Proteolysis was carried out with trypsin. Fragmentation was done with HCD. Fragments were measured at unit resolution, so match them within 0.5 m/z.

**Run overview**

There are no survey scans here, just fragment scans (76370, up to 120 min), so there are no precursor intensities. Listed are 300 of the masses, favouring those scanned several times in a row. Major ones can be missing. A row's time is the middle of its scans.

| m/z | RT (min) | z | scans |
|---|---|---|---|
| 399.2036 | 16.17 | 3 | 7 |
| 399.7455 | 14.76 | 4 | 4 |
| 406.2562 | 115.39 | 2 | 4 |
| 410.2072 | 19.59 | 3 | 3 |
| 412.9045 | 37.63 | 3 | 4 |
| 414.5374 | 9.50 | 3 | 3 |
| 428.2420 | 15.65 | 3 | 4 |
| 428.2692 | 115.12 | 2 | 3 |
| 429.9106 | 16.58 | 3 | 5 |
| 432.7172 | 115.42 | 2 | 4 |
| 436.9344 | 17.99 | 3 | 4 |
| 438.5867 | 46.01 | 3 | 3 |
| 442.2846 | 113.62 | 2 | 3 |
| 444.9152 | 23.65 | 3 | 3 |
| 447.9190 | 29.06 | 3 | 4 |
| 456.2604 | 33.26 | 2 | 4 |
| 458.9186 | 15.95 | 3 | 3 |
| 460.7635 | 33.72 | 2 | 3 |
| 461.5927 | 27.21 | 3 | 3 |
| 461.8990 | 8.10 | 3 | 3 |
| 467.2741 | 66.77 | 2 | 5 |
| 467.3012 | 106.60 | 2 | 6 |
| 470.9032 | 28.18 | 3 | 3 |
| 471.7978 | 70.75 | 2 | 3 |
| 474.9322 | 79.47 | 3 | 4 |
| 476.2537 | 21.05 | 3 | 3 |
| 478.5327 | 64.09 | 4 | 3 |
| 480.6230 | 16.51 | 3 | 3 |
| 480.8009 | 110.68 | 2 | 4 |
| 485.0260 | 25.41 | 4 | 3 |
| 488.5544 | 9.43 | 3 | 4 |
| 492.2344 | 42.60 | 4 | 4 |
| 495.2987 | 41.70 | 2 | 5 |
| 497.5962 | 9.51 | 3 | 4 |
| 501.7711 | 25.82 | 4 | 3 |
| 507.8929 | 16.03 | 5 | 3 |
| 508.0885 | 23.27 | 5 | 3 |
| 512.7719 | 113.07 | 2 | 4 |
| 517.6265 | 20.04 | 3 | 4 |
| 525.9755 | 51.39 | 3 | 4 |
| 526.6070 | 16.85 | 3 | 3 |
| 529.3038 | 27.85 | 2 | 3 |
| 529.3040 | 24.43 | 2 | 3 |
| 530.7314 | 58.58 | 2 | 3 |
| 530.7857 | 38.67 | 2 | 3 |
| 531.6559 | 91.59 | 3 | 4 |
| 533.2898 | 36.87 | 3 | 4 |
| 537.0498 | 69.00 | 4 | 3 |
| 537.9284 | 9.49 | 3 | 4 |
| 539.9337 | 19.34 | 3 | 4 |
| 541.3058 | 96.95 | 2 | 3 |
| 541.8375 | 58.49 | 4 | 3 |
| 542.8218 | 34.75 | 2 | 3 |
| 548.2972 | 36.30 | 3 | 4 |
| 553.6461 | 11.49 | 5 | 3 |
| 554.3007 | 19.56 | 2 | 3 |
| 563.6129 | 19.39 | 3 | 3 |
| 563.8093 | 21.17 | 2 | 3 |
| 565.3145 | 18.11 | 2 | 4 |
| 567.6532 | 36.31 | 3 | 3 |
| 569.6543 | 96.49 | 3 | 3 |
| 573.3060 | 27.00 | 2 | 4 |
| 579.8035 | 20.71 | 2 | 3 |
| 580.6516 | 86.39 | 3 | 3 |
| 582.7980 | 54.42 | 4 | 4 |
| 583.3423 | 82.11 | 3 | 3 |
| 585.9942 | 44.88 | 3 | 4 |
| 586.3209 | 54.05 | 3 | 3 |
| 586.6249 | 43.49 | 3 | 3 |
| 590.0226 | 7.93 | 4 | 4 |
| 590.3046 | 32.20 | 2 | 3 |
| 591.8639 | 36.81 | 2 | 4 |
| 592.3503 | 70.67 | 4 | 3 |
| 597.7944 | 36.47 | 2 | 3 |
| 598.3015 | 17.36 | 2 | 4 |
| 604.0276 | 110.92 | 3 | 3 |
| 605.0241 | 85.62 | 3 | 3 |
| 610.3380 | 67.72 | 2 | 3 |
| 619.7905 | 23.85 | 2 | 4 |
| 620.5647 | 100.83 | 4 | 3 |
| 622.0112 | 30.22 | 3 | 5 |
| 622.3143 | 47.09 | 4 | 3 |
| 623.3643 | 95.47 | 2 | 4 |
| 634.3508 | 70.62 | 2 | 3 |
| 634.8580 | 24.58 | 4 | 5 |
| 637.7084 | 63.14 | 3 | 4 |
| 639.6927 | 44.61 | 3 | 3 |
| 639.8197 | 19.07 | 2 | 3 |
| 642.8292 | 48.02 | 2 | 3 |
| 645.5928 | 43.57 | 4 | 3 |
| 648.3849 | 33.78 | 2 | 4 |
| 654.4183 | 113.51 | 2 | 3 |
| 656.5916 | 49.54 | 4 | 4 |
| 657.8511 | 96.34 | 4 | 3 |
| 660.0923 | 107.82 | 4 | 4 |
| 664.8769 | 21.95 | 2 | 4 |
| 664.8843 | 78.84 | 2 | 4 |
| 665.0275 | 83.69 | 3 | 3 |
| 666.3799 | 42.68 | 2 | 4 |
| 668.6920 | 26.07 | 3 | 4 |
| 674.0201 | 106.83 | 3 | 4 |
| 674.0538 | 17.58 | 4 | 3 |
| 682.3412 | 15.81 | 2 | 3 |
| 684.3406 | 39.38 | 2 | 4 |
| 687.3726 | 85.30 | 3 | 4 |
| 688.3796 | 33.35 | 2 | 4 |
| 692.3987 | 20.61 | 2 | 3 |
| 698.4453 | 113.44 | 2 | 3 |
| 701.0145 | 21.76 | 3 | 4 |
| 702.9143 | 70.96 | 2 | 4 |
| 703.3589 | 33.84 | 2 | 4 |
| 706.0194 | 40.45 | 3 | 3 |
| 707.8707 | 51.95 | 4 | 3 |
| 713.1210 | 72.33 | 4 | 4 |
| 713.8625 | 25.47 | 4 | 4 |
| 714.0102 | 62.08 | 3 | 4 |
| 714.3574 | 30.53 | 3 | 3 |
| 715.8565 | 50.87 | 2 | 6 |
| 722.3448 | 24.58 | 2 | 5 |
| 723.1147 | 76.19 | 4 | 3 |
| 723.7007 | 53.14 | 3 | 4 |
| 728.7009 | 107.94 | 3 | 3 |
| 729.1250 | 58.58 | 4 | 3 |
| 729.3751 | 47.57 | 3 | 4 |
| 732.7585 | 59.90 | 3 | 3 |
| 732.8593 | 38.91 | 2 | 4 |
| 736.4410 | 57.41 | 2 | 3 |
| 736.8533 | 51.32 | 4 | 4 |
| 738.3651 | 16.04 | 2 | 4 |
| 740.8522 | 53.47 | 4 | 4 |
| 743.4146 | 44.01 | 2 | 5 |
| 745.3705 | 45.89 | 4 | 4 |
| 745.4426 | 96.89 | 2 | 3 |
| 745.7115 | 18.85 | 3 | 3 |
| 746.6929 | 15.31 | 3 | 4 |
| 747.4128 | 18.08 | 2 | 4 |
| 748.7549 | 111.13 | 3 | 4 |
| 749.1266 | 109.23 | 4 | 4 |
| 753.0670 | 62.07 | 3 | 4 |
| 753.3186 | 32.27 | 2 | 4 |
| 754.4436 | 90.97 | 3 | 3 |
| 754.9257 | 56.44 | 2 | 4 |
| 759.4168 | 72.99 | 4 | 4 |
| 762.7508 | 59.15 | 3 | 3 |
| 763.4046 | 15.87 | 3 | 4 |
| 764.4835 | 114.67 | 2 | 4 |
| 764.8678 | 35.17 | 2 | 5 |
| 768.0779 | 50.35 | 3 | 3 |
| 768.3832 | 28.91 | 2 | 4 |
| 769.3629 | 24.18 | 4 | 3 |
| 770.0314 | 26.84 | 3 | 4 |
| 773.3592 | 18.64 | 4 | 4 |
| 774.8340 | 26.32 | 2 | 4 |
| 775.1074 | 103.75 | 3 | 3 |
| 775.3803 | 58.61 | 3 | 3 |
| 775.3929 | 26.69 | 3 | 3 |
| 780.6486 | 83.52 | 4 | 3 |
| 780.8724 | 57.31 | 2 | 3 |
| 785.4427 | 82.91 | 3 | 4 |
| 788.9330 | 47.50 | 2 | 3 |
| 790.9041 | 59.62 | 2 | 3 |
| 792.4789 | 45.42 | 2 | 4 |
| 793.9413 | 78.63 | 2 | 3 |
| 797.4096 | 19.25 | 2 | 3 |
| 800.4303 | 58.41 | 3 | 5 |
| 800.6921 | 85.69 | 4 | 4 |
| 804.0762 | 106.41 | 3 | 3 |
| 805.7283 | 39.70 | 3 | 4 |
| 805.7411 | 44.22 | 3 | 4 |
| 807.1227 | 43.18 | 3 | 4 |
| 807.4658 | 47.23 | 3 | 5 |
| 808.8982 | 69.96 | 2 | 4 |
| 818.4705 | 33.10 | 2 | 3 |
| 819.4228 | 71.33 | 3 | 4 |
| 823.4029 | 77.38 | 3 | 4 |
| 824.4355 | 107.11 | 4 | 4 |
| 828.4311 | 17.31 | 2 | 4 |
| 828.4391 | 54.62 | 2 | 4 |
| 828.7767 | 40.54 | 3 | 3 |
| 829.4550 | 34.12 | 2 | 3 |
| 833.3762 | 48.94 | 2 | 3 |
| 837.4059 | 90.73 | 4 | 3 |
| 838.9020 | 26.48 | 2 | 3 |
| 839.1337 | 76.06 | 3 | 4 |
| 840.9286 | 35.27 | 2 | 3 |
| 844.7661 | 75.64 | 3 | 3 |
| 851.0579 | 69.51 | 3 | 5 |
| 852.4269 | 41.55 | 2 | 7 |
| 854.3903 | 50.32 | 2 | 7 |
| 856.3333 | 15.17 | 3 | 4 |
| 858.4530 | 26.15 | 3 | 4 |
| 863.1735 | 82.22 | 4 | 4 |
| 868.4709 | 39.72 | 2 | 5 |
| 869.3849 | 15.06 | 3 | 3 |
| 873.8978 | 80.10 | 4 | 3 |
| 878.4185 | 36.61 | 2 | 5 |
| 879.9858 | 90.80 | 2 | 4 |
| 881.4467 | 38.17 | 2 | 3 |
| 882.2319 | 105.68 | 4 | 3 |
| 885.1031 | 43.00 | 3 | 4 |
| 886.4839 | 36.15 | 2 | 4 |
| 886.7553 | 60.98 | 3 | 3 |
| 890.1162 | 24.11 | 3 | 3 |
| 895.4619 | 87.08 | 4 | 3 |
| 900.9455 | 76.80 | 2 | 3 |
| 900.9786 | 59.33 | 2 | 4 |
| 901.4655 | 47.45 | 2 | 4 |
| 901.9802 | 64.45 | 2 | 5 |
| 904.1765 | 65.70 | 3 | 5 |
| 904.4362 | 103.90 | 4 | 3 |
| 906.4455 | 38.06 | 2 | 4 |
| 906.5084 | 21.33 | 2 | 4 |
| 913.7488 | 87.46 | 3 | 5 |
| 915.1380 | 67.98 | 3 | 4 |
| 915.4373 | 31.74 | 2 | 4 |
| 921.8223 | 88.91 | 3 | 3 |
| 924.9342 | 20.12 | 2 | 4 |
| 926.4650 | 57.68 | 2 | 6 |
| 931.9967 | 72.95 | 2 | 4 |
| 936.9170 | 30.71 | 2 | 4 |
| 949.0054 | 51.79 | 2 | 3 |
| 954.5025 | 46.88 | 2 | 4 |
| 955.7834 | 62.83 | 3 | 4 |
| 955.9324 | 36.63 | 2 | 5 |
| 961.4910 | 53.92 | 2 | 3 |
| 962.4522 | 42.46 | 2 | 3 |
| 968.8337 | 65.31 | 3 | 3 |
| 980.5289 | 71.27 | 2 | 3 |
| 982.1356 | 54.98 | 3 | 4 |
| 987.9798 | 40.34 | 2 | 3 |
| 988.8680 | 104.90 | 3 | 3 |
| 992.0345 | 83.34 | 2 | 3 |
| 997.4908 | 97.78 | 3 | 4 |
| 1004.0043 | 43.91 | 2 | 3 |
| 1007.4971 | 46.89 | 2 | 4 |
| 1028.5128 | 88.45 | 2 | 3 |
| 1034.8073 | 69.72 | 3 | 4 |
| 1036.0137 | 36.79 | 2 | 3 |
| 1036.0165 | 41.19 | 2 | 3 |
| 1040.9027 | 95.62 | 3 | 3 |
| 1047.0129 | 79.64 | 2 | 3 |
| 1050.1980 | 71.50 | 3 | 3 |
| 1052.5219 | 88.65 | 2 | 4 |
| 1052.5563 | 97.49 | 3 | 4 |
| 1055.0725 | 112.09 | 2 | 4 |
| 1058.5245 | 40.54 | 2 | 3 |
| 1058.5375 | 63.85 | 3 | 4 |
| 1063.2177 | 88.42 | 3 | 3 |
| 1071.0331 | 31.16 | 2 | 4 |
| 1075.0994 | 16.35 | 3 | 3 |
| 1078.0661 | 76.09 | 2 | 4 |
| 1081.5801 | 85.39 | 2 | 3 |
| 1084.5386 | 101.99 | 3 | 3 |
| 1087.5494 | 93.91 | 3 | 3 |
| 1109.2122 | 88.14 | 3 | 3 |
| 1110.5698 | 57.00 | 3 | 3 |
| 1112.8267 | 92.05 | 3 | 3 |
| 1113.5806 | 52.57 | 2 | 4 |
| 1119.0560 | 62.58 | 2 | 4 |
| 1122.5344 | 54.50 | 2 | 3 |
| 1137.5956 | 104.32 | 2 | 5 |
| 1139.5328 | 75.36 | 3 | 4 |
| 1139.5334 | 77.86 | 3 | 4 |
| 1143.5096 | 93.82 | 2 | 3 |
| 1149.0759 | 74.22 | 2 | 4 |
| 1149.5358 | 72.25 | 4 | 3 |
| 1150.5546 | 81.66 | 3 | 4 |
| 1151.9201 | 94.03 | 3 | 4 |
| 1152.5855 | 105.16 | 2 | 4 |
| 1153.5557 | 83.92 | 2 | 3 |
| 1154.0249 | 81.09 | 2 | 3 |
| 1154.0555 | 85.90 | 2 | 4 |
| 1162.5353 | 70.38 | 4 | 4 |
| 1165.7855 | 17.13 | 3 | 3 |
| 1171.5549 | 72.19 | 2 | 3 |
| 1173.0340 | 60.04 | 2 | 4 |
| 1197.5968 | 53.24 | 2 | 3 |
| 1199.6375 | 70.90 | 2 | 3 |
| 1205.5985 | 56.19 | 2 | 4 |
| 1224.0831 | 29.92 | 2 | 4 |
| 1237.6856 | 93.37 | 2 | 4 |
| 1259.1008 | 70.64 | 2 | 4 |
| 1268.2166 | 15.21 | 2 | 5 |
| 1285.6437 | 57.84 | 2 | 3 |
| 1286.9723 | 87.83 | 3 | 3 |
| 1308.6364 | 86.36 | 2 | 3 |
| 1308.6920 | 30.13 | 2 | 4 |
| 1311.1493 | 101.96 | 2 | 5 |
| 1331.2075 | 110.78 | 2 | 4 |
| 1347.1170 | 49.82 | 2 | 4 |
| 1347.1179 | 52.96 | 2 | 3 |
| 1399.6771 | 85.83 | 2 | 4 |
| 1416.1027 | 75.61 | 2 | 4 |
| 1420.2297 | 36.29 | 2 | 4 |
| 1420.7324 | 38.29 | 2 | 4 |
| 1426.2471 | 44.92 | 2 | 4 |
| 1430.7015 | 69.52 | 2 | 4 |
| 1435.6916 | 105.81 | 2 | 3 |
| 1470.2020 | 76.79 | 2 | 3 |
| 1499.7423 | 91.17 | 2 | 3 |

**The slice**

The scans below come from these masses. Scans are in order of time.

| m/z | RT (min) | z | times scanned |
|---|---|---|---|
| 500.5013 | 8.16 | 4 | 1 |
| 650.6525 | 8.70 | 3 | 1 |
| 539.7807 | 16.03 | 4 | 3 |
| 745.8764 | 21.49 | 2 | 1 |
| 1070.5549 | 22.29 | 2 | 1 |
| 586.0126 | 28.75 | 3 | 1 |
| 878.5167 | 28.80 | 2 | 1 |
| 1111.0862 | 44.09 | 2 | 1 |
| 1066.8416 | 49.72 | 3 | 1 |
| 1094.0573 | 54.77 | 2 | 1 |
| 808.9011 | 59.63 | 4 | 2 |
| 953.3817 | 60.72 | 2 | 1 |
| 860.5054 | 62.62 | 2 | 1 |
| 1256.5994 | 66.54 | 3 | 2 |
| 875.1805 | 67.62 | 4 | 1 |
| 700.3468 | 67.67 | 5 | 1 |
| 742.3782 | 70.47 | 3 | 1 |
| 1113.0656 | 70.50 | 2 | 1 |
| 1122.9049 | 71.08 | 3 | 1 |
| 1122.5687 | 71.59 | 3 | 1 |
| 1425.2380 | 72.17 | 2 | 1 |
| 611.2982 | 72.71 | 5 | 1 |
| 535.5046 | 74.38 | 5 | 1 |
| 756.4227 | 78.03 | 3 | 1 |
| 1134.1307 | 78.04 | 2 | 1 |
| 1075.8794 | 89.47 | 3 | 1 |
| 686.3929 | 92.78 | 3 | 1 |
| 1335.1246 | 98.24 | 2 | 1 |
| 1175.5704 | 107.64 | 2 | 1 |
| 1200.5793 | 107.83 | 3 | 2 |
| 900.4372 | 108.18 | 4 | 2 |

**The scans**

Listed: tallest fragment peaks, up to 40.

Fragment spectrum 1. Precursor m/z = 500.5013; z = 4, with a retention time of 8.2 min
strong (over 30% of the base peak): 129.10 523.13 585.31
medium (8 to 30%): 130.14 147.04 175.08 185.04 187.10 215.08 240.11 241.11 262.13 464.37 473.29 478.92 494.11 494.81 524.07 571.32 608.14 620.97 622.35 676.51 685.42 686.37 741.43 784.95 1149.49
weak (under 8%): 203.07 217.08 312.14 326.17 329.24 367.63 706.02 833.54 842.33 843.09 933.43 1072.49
Ion assignments:
- 175.08: y1
- 312.14: y2
- 523.13: y4
- 262.13: y4²⁺
- 706.02: y12²⁺
- 741.43: y13²⁺
- 494.81: y13³⁺
- 784.95: y14²⁺
- 842.33: y15²⁺
- 215.08: b2
- 676.51: b7
- 833.54: y15-H2O²⁺
- 571.32: b6-H2O
- 187.10: a2
- 524.07: y4 iso1
Interpretation: ITTDSASTKETNNIPNHR (0.99)

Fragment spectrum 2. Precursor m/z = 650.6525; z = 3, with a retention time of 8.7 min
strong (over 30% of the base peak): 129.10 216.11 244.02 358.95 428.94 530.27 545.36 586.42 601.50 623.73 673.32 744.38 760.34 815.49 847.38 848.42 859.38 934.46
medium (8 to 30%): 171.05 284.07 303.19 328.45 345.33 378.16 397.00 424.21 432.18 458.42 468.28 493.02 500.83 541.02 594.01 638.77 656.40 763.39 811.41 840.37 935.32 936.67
Ion assignments:
- 244.02: y2
- 345.33: y3
- 432.18: y4
- 545.36: y5
- 760.34: y7
- 847.38: y8
- 424.21: y8²⁺
- 934.46: y9
- 216.11: b2
- 303.19: b3
- 586.42: b6
- 744.38: b8
- 458.42: b10²⁺
- 129.10: y1-H2O
- 840.37: b9-H2O
- 656.40: y6-NH3 or b7-NH3
- 673.32: y6 or b7
- 935.32: y9 iso1
Interpretation: SKSPADSANGTSSSQLSTPK (0.99)

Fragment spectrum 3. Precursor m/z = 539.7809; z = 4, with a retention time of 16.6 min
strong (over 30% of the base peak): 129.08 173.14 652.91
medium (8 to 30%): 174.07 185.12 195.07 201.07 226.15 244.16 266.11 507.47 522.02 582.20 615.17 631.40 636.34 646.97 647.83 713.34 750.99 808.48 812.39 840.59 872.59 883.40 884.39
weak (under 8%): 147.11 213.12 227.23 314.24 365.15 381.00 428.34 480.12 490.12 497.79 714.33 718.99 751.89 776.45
Ion assignments:
- 147.11: y1
- 244.16: y2
- 812.39: y6
- 636.34: y10²⁺
- 750.99: y12²⁺
- 808.48: y13²⁺
- 872.59: y14²⁺
- 582.20: y14³⁺
- 615.17: y15³⁺
- 652.91: y16³⁺
- 201.07: b2
- 314.24: b3
- 129.08: y1-H2O
- 226.15: y2-H2O
- 173.14: a2
Interpretation: SILVKDTQAMKEM(ox)HFHPK (0.70) / SILVKDTQAM(ox)KEMHFHPK (0.30)

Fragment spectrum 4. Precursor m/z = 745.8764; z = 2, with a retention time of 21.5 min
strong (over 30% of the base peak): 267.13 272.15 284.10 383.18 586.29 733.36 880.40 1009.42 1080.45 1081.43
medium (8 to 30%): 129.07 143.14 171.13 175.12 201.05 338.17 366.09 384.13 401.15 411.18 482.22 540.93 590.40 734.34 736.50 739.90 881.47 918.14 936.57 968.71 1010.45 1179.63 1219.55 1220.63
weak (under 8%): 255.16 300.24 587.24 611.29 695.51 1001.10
Ion assignments: no ion series assigned
Interpretation: no peptide assigned

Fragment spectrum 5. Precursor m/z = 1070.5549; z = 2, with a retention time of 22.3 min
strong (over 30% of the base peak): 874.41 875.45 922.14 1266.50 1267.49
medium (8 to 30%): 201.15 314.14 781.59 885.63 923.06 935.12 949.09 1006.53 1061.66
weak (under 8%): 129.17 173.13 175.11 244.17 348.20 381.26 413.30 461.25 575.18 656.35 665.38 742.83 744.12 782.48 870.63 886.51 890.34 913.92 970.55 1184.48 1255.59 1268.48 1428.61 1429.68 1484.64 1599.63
Ion assignments:
- 244.17: y2
- 381.26: y3
- 665.38: y5
- 1184.48: y9
- 1255.59: y10
- 1484.64: y12
- 742.83: y12²⁺
- 1599.63: y13
- 913.92: y15²⁺
- 970.55: y16²⁺
- 201.15: b2
- 314.14: b3
- 413.30: b4
- 656.35: b6
- 885.63: b8
- 949.09: b16²⁺
- 129.17: y1-H2O
- 173.13: a2
- 1061.66: prec-H2O²⁺
- 886.51: b8 iso1
Interpretation: SILVKDTQAMKEMHFHPK (0.99)

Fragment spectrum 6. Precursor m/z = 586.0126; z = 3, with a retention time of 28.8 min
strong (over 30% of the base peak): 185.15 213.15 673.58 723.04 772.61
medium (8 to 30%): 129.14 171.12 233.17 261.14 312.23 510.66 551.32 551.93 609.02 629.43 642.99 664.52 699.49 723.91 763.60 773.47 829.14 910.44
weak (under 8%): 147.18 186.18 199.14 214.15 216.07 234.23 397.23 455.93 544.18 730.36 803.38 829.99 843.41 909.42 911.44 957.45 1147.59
Ion assignments:
- 147.18: y1
- 397.23: y3
- 199.14: y3²⁺
- 803.38: y6
- 551.32: y9²⁺
- 609.02: y10²⁺
- 673.58: y11²⁺
- 723.04: y12²⁺
- 772.61: y13²⁺
- 829.14: y14²⁺
- 213.15: b2
- 312.23: b3
- 129.14: y1-H2O
- 664.52: y11-H2O²⁺
- 763.60: y13-H2O²⁺
- 185.15: a2
Interpretation: VLVVEDNALLRHHLK (0.99)

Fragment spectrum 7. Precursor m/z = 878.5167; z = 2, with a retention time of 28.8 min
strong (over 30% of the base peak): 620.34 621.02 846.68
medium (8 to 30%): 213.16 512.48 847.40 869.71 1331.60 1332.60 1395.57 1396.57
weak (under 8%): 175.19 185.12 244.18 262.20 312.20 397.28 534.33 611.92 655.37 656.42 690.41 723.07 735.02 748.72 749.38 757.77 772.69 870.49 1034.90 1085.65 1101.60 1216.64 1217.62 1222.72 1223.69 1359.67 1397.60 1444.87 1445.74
The same neutral mass as scan 6, in a different charge state and at about the same time. The peaks in common include scan 6's b2, b3, y3, y12²⁺ and y13²⁺.
Ion assignments:
- 397.28: y3
- 534.33: y4
- 690.41: y5
- 1101.60: y9
- 1216.64: y10
- 1444.87: y12
- 723.07: y12²⁺
- 772.69: y13²⁺
- 213.16: b2
- 312.20: b3
- 655.37: b6
- 1222.72: b11
- 611.92: b11²⁺
- 1359.67: b12
- 185.12: a2
- 512.48: a5
- 869.71: prec-H2O²⁺
- 1217.62: y10 iso1
- 1223.69: b11 iso1
Interpretation: VLVVEDNALLRHHLK (0.90)

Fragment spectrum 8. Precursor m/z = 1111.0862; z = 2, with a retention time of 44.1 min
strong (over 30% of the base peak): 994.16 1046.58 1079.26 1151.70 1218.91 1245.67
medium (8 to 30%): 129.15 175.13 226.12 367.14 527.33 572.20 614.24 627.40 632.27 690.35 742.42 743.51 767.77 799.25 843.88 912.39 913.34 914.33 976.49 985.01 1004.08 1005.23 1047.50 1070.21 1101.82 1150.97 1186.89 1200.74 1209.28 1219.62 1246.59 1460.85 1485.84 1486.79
Ion assignments:
- 367.14: y3
- 627.40: y5
- 799.25: y7
- 912.39: y8
- 1245.67: y11
- 1460.85: y13
- 994.16: y18²⁺
- 690.35: b6
- 976.49: b9
- 129.15: y1-H2O
- 985.01: y18-H2O²⁺
- 1101.82: prec-H2O²⁺
- 1246.59: y11 iso1
Interpretation: SFPKDDASKPVHLTAFLGYK (0.90)

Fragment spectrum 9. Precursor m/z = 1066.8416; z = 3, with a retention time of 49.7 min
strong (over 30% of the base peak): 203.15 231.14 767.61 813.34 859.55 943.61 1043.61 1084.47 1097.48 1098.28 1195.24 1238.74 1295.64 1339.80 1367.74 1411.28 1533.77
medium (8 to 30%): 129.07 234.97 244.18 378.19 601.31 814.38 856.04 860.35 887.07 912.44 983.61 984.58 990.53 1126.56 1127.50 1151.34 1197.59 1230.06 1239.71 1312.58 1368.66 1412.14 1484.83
Ion assignments:
- 813.34: y7
- 912.44: y8
- 983.61: y9
- 1084.47: y10
- 1197.59: y11
- 1312.58: y12
- 887.07: y17²⁺
- 943.61: y18²⁺
- 1043.61: y20²⁺
- 1151.34: y22²⁺
- 1195.24: y23²⁺
- 1238.74: y24²⁺
- 1295.64: y25²⁺
- 1367.74: y27²⁺
- 1411.28: y28²⁺
- 1484.83: y29²⁺
- 990.53: y29³⁺
- 231.14: b2
- 378.19: b3
- 129.07: y1-H2O
- 203.15: a2
- 1230.06: y24-NH3²⁺ or y24-H2O²⁺
- 814.38: y7 iso1
Interpretation: TEFSGSNSSSETVLSSSAQDITAVNSSSYKK (0.90)

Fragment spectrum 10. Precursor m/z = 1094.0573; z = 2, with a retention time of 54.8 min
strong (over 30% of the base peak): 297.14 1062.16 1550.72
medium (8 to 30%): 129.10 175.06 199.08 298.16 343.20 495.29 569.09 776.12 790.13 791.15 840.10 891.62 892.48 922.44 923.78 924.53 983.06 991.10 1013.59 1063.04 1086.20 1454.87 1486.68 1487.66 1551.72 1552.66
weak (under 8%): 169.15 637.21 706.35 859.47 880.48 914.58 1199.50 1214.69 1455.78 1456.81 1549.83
Ion assignments:
- 175.06: y1
- 922.44: y8
- 1550.72: y14
- 776.12: y14²⁺
- 840.10: y15²⁺
- 923.78: y17²⁺
- 637.21: b7
- 706.35: a8
- 1551.72: y14 iso1
Interpretation: AAPTPAKPM(ox)GPN(deam)DYMVIGLAR (0.20) / AAPTPAKPM(ox)GPNDYMVIGLAR via the M+1 peak (0.20) / AAPTPAKPMGPN(deam)DYM(ox)VIGLAR (0.10)

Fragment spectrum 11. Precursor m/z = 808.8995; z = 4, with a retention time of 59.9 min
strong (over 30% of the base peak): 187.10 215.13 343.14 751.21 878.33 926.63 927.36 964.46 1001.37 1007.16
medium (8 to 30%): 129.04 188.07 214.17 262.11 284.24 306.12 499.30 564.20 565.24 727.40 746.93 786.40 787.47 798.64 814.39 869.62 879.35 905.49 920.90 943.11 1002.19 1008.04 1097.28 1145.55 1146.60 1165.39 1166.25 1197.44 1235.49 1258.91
Ion assignments: no ion series assigned
Interpretation: no peptide assigned

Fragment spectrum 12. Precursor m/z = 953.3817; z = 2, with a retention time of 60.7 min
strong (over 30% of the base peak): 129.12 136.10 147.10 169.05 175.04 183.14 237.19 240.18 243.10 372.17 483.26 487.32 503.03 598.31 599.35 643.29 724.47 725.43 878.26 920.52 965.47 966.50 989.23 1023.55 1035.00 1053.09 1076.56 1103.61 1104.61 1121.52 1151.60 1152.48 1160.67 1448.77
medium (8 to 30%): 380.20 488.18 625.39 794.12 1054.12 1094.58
Ion assignments: no ion series assigned
Interpretation: no reliable match

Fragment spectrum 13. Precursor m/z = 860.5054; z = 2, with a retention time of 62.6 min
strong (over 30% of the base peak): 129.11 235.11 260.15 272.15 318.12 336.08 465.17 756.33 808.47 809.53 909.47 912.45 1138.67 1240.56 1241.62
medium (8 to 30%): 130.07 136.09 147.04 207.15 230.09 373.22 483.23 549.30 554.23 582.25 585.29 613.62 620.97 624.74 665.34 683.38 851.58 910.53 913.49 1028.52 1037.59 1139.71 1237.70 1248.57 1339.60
Ion assignments:
- 147.04: y1
- 260.15: y2
- 373.22: y3
- 808.47: y8
- 909.47: y9
- 1037.59: y10
- 1138.67: y11
- 1237.70: y12
- 235.11: b2
- 336.08: b3
- 483.23: b4
- 582.25: b5
- 683.38: b6
- 912.45: b8
- 1248.57: b12
- 624.74: b12²⁺
- 129.11: y1-H2O
- 318.12: b3-H2O
- 465.17: b4-H2O
- 665.34: b6-H2O
- 207.15: a2
- 554.23: a5
- 851.58: prec-H2O²⁺
- 809.53: y8 iso1
- 910.53: y9 iso1
- 913.49: b8 iso1
- 1139.71: y11 iso1
Interpretation: SFTFVTKTPPAAVLLK (0.99)

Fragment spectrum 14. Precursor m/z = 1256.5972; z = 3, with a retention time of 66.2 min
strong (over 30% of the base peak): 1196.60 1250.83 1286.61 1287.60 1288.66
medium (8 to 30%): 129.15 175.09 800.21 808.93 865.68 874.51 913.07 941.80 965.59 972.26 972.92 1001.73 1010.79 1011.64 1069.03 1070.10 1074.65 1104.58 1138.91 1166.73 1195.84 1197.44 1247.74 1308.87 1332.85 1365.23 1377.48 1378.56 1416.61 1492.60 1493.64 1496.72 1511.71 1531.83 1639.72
Ion assignments:
- 175.09: y1
- 1104.58: y11
- 1377.48: y14
- 1492.60: y15
- 913.07: y18²⁺
- 1010.79: y20²⁺
- 1416.61: b13
- 808.93: b15²⁺
- 874.51: b16²⁺
- 972.92: b18²⁺
- 1138.91: b21²⁺
- 1332.85: b25²⁺
- 1496.72: b29²⁺
- 1639.72: b32²⁺
- 1511.71: b14-H2O
- 1074.65: b20²⁺ or y31³⁺
- 1250.83: prec-H2O³⁺
- 1378.56: y14 iso1
- 1493.64: y15 iso1
Interpretation: TTESQTHREMASGLSMPVGFKN(deam)GTDGSLATAINAMR (0.80)

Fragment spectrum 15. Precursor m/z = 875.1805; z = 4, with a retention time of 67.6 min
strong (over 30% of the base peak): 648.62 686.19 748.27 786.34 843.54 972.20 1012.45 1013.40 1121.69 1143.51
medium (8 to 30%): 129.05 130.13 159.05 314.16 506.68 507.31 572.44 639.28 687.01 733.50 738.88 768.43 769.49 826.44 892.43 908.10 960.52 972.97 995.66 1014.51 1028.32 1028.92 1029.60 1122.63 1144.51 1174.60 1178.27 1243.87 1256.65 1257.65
Ion assignments:
- 786.34: y7
- 1012.45: y9
- 506.68: y9²⁺
- 1143.51: y10
- 572.44: y10²⁺
- 1256.65: y11
- 826.44: b14²⁺
- 908.10: b15²⁺
- 972.20: b16²⁺
- 648.62: b16³⁺
- 1028.92: b17²⁺
- 686.19: b17³⁺
- 1121.69: b18²⁺
- 748.27: b18³⁺
- 1178.27: b19²⁺
- 1243.87: b20²⁺
- 639.28: y6-H2O
- 768.43: y7-H2O
- 1174.60: y19-H2O²⁺
- 159.05: imm(W)
- 1013.40: y9 iso1
- 1144.51: y10 iso1
- 1257.65: y11 iso1
Interpretation: HSEYNPSSTERLHLYQIWIMPEENGITPR (0.90)

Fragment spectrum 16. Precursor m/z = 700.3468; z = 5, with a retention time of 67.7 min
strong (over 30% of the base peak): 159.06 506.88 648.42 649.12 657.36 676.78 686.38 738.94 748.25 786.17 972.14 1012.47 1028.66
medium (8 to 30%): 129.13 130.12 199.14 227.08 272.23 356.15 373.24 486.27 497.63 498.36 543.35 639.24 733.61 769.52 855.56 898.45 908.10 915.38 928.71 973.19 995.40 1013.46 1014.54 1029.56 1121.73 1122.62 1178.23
The same neutral mass as scan 15, at another charge and at about the same time. The peaks in common include that scan's b16³⁺, b17²⁺, b17³⁺, b18²⁺, b18³⁺, b19²⁺, y9 and y9²⁺.
Ion assignments:
- 272.23: y2
- 373.24: y3
- 486.27: y4
- 543.35: y5
- 657.36: y6
- 915.38: y8
- 1012.47: y9
- 506.88: y9²⁺
- 908.10: b15²⁺
- 972.14: b16²⁺
- 648.42: b16³⁺
- 1028.66: b17²⁺
- 686.38: b17³⁺
- 1121.73: b18²⁺
- 748.25: b18³⁺
- 1178.23: b19²⁺
- 898.45: y8-NH3
- 995.40: y9-NH3
- 786.17: b19³⁺ or y7
- 159.06: imm(W)
- 1013.46: y9 iso1
Interpretation: HSEYNPSSTERLHLYQIWIMPEENGITPR (0.99)

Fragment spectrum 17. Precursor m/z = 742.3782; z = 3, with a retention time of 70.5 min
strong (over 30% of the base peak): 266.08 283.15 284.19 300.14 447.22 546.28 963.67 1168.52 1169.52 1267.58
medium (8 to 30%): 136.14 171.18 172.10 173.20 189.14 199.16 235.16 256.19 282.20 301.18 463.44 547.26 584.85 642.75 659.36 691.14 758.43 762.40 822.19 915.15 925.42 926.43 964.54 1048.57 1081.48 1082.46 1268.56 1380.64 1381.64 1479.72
Ion assignments:
- 762.40: y7
- 925.42: y8
- 463.44: y8²⁺
- 1081.48: y10
- 1168.52: y11
- 584.85: y11²⁺
- 1267.58: y12
- 1380.64: y13
- 1479.72: y14
- 822.19: y15²⁺
- 915.15: y16²⁺
- 963.67: y17²⁺
- 642.75: y17³⁺
- 172.10: b2
- 300.14: b3
- 199.16: b4²⁺
- 691.14: y13²⁺ or y6
- 136.14: imm(Y)
- 926.43: y8 iso1
- 1082.46: y10 iso1
- 1169.52: y11 iso1
- 1268.56: y12 iso1
- 1381.64: y13 iso1
Interpretation: NGQPWYVLVSGVYASKEEAK (0.99)

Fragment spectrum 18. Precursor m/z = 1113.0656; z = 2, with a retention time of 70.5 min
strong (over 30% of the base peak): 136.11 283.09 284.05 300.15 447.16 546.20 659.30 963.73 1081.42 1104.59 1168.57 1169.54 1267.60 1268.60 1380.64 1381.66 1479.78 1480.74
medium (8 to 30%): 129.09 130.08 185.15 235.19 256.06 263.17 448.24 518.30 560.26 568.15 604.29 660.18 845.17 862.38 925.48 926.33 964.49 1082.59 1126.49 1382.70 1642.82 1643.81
The same neutral mass as scan 17, in a different charge state and at about the same time. Shared peaks include scan 17's b3, y8, y10, y11, y12, y13, y14 and y17²⁺.
Ion assignments:
- 604.29: y5
- 925.48: y8
- 1081.42: y10
- 1168.57: y11
- 1267.60: y12
- 1380.64: y13
- 1479.78: y14
- 1642.82: y15
- 963.73: y17²⁺
- 300.15: b3
- 845.17: b7
- 129.09: y1-H2O
- 283.09: b3-NH3
- 1126.49: b10-H2O
- 136.11: imm(Y)
- 926.33: y8 iso1
- 1082.59: y10 iso1
- 1169.54: y11 iso1
- 1268.60: y12 iso1
- 1381.66: y13 iso1
- 1480.74: y14 iso1
- 1643.81: y15 iso1
Interpretation: NGQPWYVLVSGVYASKEEAK (0.90)

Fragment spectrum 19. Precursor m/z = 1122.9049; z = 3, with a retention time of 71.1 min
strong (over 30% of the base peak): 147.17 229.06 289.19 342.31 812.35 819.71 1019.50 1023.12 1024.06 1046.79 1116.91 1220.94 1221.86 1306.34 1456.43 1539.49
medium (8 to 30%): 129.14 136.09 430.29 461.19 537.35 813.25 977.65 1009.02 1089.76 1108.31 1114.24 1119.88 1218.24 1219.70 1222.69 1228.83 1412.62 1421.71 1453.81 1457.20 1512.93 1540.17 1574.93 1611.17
Ion assignments:
- 147.17: y1
- 289.19: y3
- 461.19: y5
- 537.35: y10²⁺
- 977.65: y18²⁺
- 1306.34: y24²⁺
- 1456.43: y27²⁺
- 1512.93: y28²⁺
- 1009.02: y28³⁺
- 1046.79: y29³⁺
- 229.06: b2
- 342.31: b3
- 1412.62: b13
- 1539.49: b28²⁺
- 1574.93: b29²⁺
- 129.14: y1-H2O
- 1089.76: b20²⁺ or y30³⁺
- 1116.91: prec-H2O³⁺
- 136.09: imm(Y)
Interpretation: VEIIANDQGNRTTPSYVAFTDTERLIGDAAK via the M+1 peak (0.40)

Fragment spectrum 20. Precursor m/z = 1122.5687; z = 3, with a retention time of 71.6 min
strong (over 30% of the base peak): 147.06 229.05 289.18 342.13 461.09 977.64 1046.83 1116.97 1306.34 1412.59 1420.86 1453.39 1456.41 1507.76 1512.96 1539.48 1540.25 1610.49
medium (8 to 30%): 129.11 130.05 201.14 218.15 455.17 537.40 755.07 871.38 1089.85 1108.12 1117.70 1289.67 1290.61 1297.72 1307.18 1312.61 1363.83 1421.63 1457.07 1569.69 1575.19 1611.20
Ion assignments:
- 147.06: y1
- 218.15: y2
- 289.18: y3
- 461.09: y5
- 537.40: y10²⁺
- 1289.67: y12
- 1507.76: y14
- 977.64: y18²⁺
- 1306.34: y24²⁺
- 1363.83: y25²⁺
- 1420.86: y26²⁺
- 1456.41: y27²⁺
- 1512.96: y28²⁺
- 1569.69: y29²⁺
- 1046.83: y29³⁺
- 229.05: b2
- 342.13: b3
- 455.17: b4
- 1412.59: b13
- 1453.39: b26²⁺
- 1539.48: b28²⁺
- 1575.19: b29²⁺
- 1610.49: b30²⁺
- 129.11: y1-H2O
- 201.14: a2 or y2-NH3
- 871.38: b16-H2O²⁺ or y24³⁺
- 1089.85: b20²⁺ or y30³⁺
- 1290.61: y12 iso1
Interpretation: VEIIANDQGNRTTPSYVAFTDTERLIGDAAK (0.99)

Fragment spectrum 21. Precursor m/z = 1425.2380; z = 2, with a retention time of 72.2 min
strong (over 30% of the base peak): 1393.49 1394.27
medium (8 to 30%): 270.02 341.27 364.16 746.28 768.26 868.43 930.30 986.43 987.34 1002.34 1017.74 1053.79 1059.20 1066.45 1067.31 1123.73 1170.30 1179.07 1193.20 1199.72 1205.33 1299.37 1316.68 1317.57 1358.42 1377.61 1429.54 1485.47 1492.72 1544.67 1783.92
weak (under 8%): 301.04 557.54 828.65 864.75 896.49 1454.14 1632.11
Ion assignments:
- 746.28: y7
- 1783.92: y16
- 364.16: b3
- 768.26: b6
- 1066.45: b9
- 1299.37: y23-H2O²⁺
- 1377.61: a12
Interpretation: M(ox)SELQYGKIPELEKQLEAATQLEGK (0.60)

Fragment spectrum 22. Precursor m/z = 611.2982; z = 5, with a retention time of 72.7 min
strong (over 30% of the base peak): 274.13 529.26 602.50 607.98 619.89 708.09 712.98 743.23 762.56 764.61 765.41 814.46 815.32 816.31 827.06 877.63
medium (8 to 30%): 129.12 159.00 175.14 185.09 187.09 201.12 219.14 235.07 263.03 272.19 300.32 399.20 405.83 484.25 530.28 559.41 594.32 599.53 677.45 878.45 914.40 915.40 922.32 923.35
Ion assignments:
- 175.14: y1
- 274.13: y2
- 484.25: y8²⁺
- 619.89: y11²⁺
- 677.45: y12²⁺
- 712.98: y13²⁺
- 762.56: y14²⁺
- 827.06: y15²⁺
- 877.63: y16²⁺
- 219.14: b2
- 743.23: b7
- 815.32: b15²⁺
- 201.12: b2-H2O
- 607.98: prec-H2O⁵⁺
Interpretation: FAHSN(deam)GQLNDTLTEVADGTLRDLGHDVR (0.75) / FAHSNGQ(deam)LNDTLTEVADGTLRDLGHDVR (0.05)

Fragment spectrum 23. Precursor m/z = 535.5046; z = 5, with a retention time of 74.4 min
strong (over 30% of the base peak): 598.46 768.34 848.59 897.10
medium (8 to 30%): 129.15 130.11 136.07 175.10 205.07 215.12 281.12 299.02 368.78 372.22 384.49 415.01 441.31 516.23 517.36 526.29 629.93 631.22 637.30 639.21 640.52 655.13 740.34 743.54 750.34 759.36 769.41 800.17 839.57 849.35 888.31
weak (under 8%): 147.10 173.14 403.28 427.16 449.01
Ion assignments:
- 175.10: y1
- 403.28: y3
- 516.23: y4
- 631.22: y5
- 759.36: y6
- 743.54: y12²⁺
- 800.17: y13²⁺
- 848.59: y14²⁺
- 897.10: y15²⁺
- 598.46: y15³⁺
- 768.34: b8
- 441.31: b9²⁺
- 639.21: b18³⁺
- 839.57: y14-H2O²⁺
- 750.34: b8-H2O
- 215.12: a2
- 740.34: a8 or y20³⁺
- 769.41: b8 iso1
Interpretation: IEGRPGASLPPLNLKELEKDLIDR (0.99)

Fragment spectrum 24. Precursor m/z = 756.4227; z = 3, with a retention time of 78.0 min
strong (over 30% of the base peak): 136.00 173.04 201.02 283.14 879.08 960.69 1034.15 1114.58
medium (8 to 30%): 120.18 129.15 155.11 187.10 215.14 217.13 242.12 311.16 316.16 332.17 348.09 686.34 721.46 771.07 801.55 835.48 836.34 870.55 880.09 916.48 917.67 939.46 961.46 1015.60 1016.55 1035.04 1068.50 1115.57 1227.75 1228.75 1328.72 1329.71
Ion assignments:
- 801.55: y7
- 916.48: y8
- 1015.60: y9
- 1114.58: y10
- 1227.75: y11
- 1328.72: y12
- 721.46: y13²⁺
- 771.07: y14²⁺
- 835.48: y15²⁺
- 879.08: y16²⁺
- 960.69: y17²⁺
- 1034.15: y18²⁺
- 201.02: b2
- 348.09: b3
- 939.46: b8
- 173.04: a2
- 120.18: imm(F)
- 136.00: imm(Y)
- 917.67: y8 iso1
- 1016.55: y9 iso1
- 1115.57: y10 iso1
- 1228.75: y11 iso1
- 1329.71: y12 iso1
Interpretation: AEFYSEVLTIVVDGKEIKVK (0.99)

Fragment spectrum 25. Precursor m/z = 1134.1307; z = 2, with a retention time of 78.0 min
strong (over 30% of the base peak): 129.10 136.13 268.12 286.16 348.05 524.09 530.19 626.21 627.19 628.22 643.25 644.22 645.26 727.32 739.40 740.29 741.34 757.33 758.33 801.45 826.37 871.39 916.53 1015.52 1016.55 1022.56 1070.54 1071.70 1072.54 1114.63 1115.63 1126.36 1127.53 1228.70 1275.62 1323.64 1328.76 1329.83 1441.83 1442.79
The same neutral mass as scan 24, at another charge and at about the same time. Recurring here: scan 24's b3, y7, y8, y9, y10 and y12.
Ion assignments:
- 801.45: y7
- 916.53: y8
- 1015.52: y9
- 1114.63: y10
- 1328.76: y12
- 1441.83: y13
- 348.05: b3
- 727.32: b6
- 826.37: b7
- 129.10: y1-H2O
- 136.13: imm(Y)
- 1115.63: y10 iso1
- 1329.83: y12 iso1
Interpretation: AEFYSEVLTIVVDGKEIKVK (0.90)

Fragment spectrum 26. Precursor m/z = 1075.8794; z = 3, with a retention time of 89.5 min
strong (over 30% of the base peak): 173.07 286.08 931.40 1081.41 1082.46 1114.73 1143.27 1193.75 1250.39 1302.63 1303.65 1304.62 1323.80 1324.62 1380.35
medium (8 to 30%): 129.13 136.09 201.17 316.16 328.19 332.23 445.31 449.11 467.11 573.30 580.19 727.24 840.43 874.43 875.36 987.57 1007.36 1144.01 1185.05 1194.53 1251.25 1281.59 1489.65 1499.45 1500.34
Ion assignments:
- 332.23: y4
- 445.31: y5
- 573.30: y6
- 931.40: y9
- 1489.65: y14
- 1114.73: y21²⁺
- 1143.27: y22²⁺
- 1193.75: y23²⁺
- 1250.39: y24²⁺
- 1323.80: y25²⁺
- 1380.35: y26²⁺
- 467.11: b4
- 580.19: b5
- 727.24: b6
- 840.43: b7
- 129.13: y1-H2O
- 201.17: y2-NH3
- 286.08: b3-H2O
- 449.11: b4-H2O
- 1185.05: y23-NH3²⁺ or y23-H2O²⁺
- 136.09: imm(Y)
Interpretation: DTSYLFITGPEVVKSVTNEDVTQEQLGGAK (0.90)

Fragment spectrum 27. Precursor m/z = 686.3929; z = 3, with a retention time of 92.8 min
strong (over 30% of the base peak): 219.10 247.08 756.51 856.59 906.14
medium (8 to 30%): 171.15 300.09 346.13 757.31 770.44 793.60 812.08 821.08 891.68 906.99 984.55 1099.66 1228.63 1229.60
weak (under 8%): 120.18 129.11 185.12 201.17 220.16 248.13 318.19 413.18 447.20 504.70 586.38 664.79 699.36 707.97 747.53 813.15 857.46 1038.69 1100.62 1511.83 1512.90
Ion assignments:
- 586.38: y5
- 770.44: y7
- 984.55: y9
- 1099.66: y10
- 1228.63: y11
- 664.79: y12²⁺
- 707.97: y13²⁺
- 1511.83: y14
- 756.51: y14²⁺
- 504.70: y14³⁺
- 821.08: y15²⁺
- 856.59: y16²⁺
- 906.14: y17²⁺
- 247.08: b2
- 346.13: b3
- 129.11: y1-H2O
- 300.09: y3-NH3
- 747.53: y14-H2O²⁺
- 812.08: y15-H2O²⁺
- 219.10: a2
- 318.19: a3
- 120.18: imm(F)
- 1100.62: y10 iso1
- 1229.60: y11 iso1
- 1512.90: y14 iso1
Interpretation: VFVAEPSVEDTIAILRGLK (0.99)

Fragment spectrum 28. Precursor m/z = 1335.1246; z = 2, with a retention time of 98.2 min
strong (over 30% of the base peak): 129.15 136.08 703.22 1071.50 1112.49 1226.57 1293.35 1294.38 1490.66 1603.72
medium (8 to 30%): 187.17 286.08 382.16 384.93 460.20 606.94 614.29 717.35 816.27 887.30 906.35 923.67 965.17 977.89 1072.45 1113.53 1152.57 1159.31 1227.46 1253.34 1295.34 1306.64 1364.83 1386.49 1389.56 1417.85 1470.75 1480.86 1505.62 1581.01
Ion assignments:
- 460.20: y4
- 703.22: y6
- 816.27: y7
- 887.30: y8
- 1112.49: y10
- 1226.57: y11
- 614.29: y11²⁺
- 1389.56: y12
- 1490.66: y13
- 1603.72: y14
- 382.16: b3
- 717.35: b6
- 286.08: y3-H2O
- 136.08: imm(Y)
- 1113.53: y10 iso1
- 1227.46: y11 iso1
Interpretation: FFSYGDAMFITYNPQAINERVGE (0.99)

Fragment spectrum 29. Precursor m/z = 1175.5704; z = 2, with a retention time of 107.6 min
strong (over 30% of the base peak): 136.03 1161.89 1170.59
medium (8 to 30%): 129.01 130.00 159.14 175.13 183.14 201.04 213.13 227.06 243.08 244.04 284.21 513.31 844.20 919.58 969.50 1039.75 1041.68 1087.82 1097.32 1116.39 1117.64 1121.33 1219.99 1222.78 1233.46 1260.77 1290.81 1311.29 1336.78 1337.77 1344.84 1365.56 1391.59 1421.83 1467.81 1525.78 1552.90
Ion assignments: no ion series assigned
Interpretation: no reliable match

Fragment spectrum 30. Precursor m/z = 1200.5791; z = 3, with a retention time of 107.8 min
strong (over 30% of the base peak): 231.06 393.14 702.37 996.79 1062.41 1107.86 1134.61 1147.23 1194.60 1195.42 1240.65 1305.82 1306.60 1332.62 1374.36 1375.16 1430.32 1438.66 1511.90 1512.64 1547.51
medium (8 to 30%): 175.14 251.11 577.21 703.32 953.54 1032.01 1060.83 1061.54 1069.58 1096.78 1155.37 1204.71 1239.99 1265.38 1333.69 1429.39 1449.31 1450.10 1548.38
Ion assignments:
- 175.14: y1
- 702.37: y6
- 1332.62: y11
- 1096.78: y18²⁺
- 1240.65: y21²⁺
- 1305.82: y22²⁺
- 1374.36: y23²⁺
- 1438.66: y24²⁺
- 1511.90: y25²⁺
- 1547.51: y26²⁺
- 1107.86: y28³⁺
- 393.14: b3
- 577.21: b5
- 1060.83: b18²⁺
- 1134.61: b19²⁺
- 953.54: y24-H2O³⁺
- 251.11: a2
- 996.79: b17²⁺ or y16²⁺
- 1194.60: prec-H2O³⁺
- 703.32: y6 iso1
- 1333.69: y11 iso1
Interpretation: FMNLAFQHMADTAERLN(deam)EFPEQFEPLFGLR (0.65) / FMNLAFQHMADTAERLNEFPEQFEPLFGLR via the M+1 peak (0.15)

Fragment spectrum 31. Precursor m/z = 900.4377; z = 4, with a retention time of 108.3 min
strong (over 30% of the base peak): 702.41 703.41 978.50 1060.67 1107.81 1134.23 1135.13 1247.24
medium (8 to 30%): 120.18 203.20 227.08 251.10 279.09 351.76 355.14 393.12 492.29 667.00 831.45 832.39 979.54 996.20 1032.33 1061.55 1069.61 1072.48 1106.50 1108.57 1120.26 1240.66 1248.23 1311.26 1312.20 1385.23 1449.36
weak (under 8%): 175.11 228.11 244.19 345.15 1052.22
Ion assignments:
- 175.11: y1
- 345.15: y3
- 492.29: y4
- 702.41: y6
- 351.76: y6²⁺
- 831.45: y7
- 978.50: y8
- 1106.50: y9
- 667.00: y11²⁺
- 1069.61: y27³⁺
- 1107.81: y28³⁺
- 279.09: b2
- 393.12: b3
- 996.20: b17²⁺
- 1060.67: b18²⁺
- 1134.23: b19²⁺
- 1247.24: b21²⁺
- 1311.26: b22²⁺
- 1449.36: b24²⁺
- 251.10: a2
- 703.41: y6 iso1
- 832.39: y7 iso1
- 979.54: y8 iso1
Interpretation: FMNLAFQHMADTAERLNEFPEQFEPLFGLR (0.90)

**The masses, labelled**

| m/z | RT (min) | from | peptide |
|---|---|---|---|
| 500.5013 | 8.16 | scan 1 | ITTDSASTKETNNIPNHR |
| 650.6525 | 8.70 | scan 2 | SKSPADSANGTSSSQLSTPK |
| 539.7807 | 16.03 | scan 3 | SILVKDTQAMKEM(ox)HFHPK (site uncertain) |
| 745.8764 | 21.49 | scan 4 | unknown |
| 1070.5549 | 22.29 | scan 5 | SILVKDTQAMKEMHFHPK |
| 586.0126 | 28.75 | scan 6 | VLVVEDNALLRHHLK |
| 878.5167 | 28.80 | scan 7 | VLVVEDNALLRHHLK |
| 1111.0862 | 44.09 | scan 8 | SFPKDDASKPVHLTAFLGYK |
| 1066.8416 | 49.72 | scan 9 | TEFSGSNSSSETVLSSSAQDITAVNSSSYKK |
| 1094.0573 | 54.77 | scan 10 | AAPTPAKPM(ox)GPN(deam)DYMVIGLAR (only a guess) |
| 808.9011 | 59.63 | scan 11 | unknown |
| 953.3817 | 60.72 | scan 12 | unknown |
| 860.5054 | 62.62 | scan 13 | SFTFVTKTPPAAVLLK |
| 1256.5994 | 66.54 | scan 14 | TTESQTHREMASGLSMPVGFKN(deam)GTDGSLATAINAMR (uncertain) |
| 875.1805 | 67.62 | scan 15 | HSEYNPSSTERLHLYQIWIMPEENGITPR |
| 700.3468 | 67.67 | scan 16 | HSEYNPSSTERLHLYQIWIMPEENGITPR |
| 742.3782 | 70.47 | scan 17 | NGQPWYVLVSGVYASKEEAK |
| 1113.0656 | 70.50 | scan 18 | NGQPWYVLVSGVYASKEEAK |
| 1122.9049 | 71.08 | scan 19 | VEIIANDQGNRTTPSYVAFTDTERLIGDAAK via the M+1 peak (only a guess) |
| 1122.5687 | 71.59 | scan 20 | VEIIANDQGNRTTPSYVAFTDTERLIGDAAK |
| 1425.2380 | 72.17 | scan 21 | M(ox)SELQYGKIPELEKQLEAATQLEGK (uncertain) |
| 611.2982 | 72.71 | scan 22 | FAHSN(deam)GQLNDTLTEVADGTLRDLGHDVR (uncertain) |
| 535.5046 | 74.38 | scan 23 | IEGRPGASLPPLNLKELEKDLIDR |
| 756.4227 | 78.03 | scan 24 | AEFYSEVLTIVVDGKEIKVK |
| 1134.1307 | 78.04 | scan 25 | AEFYSEVLTIVVDGKEIKVK |
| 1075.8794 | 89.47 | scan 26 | DTSYLFITGPEVVKSVTNEDVTQEQLGGAK |
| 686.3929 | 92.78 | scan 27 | VFVAEPSVEDTIAILRGLK |
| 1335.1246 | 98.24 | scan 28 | FFSYGDAMFITYNPQAINERVGE |
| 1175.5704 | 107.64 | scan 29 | unknown |
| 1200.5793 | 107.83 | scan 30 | FMNLAFQHMADTAERLN(deam)EFPEQFEPLFGLR (modification uncertain) |
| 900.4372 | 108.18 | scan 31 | FMNLAFQHMADTAERLNEFPEQFEPLFGLR |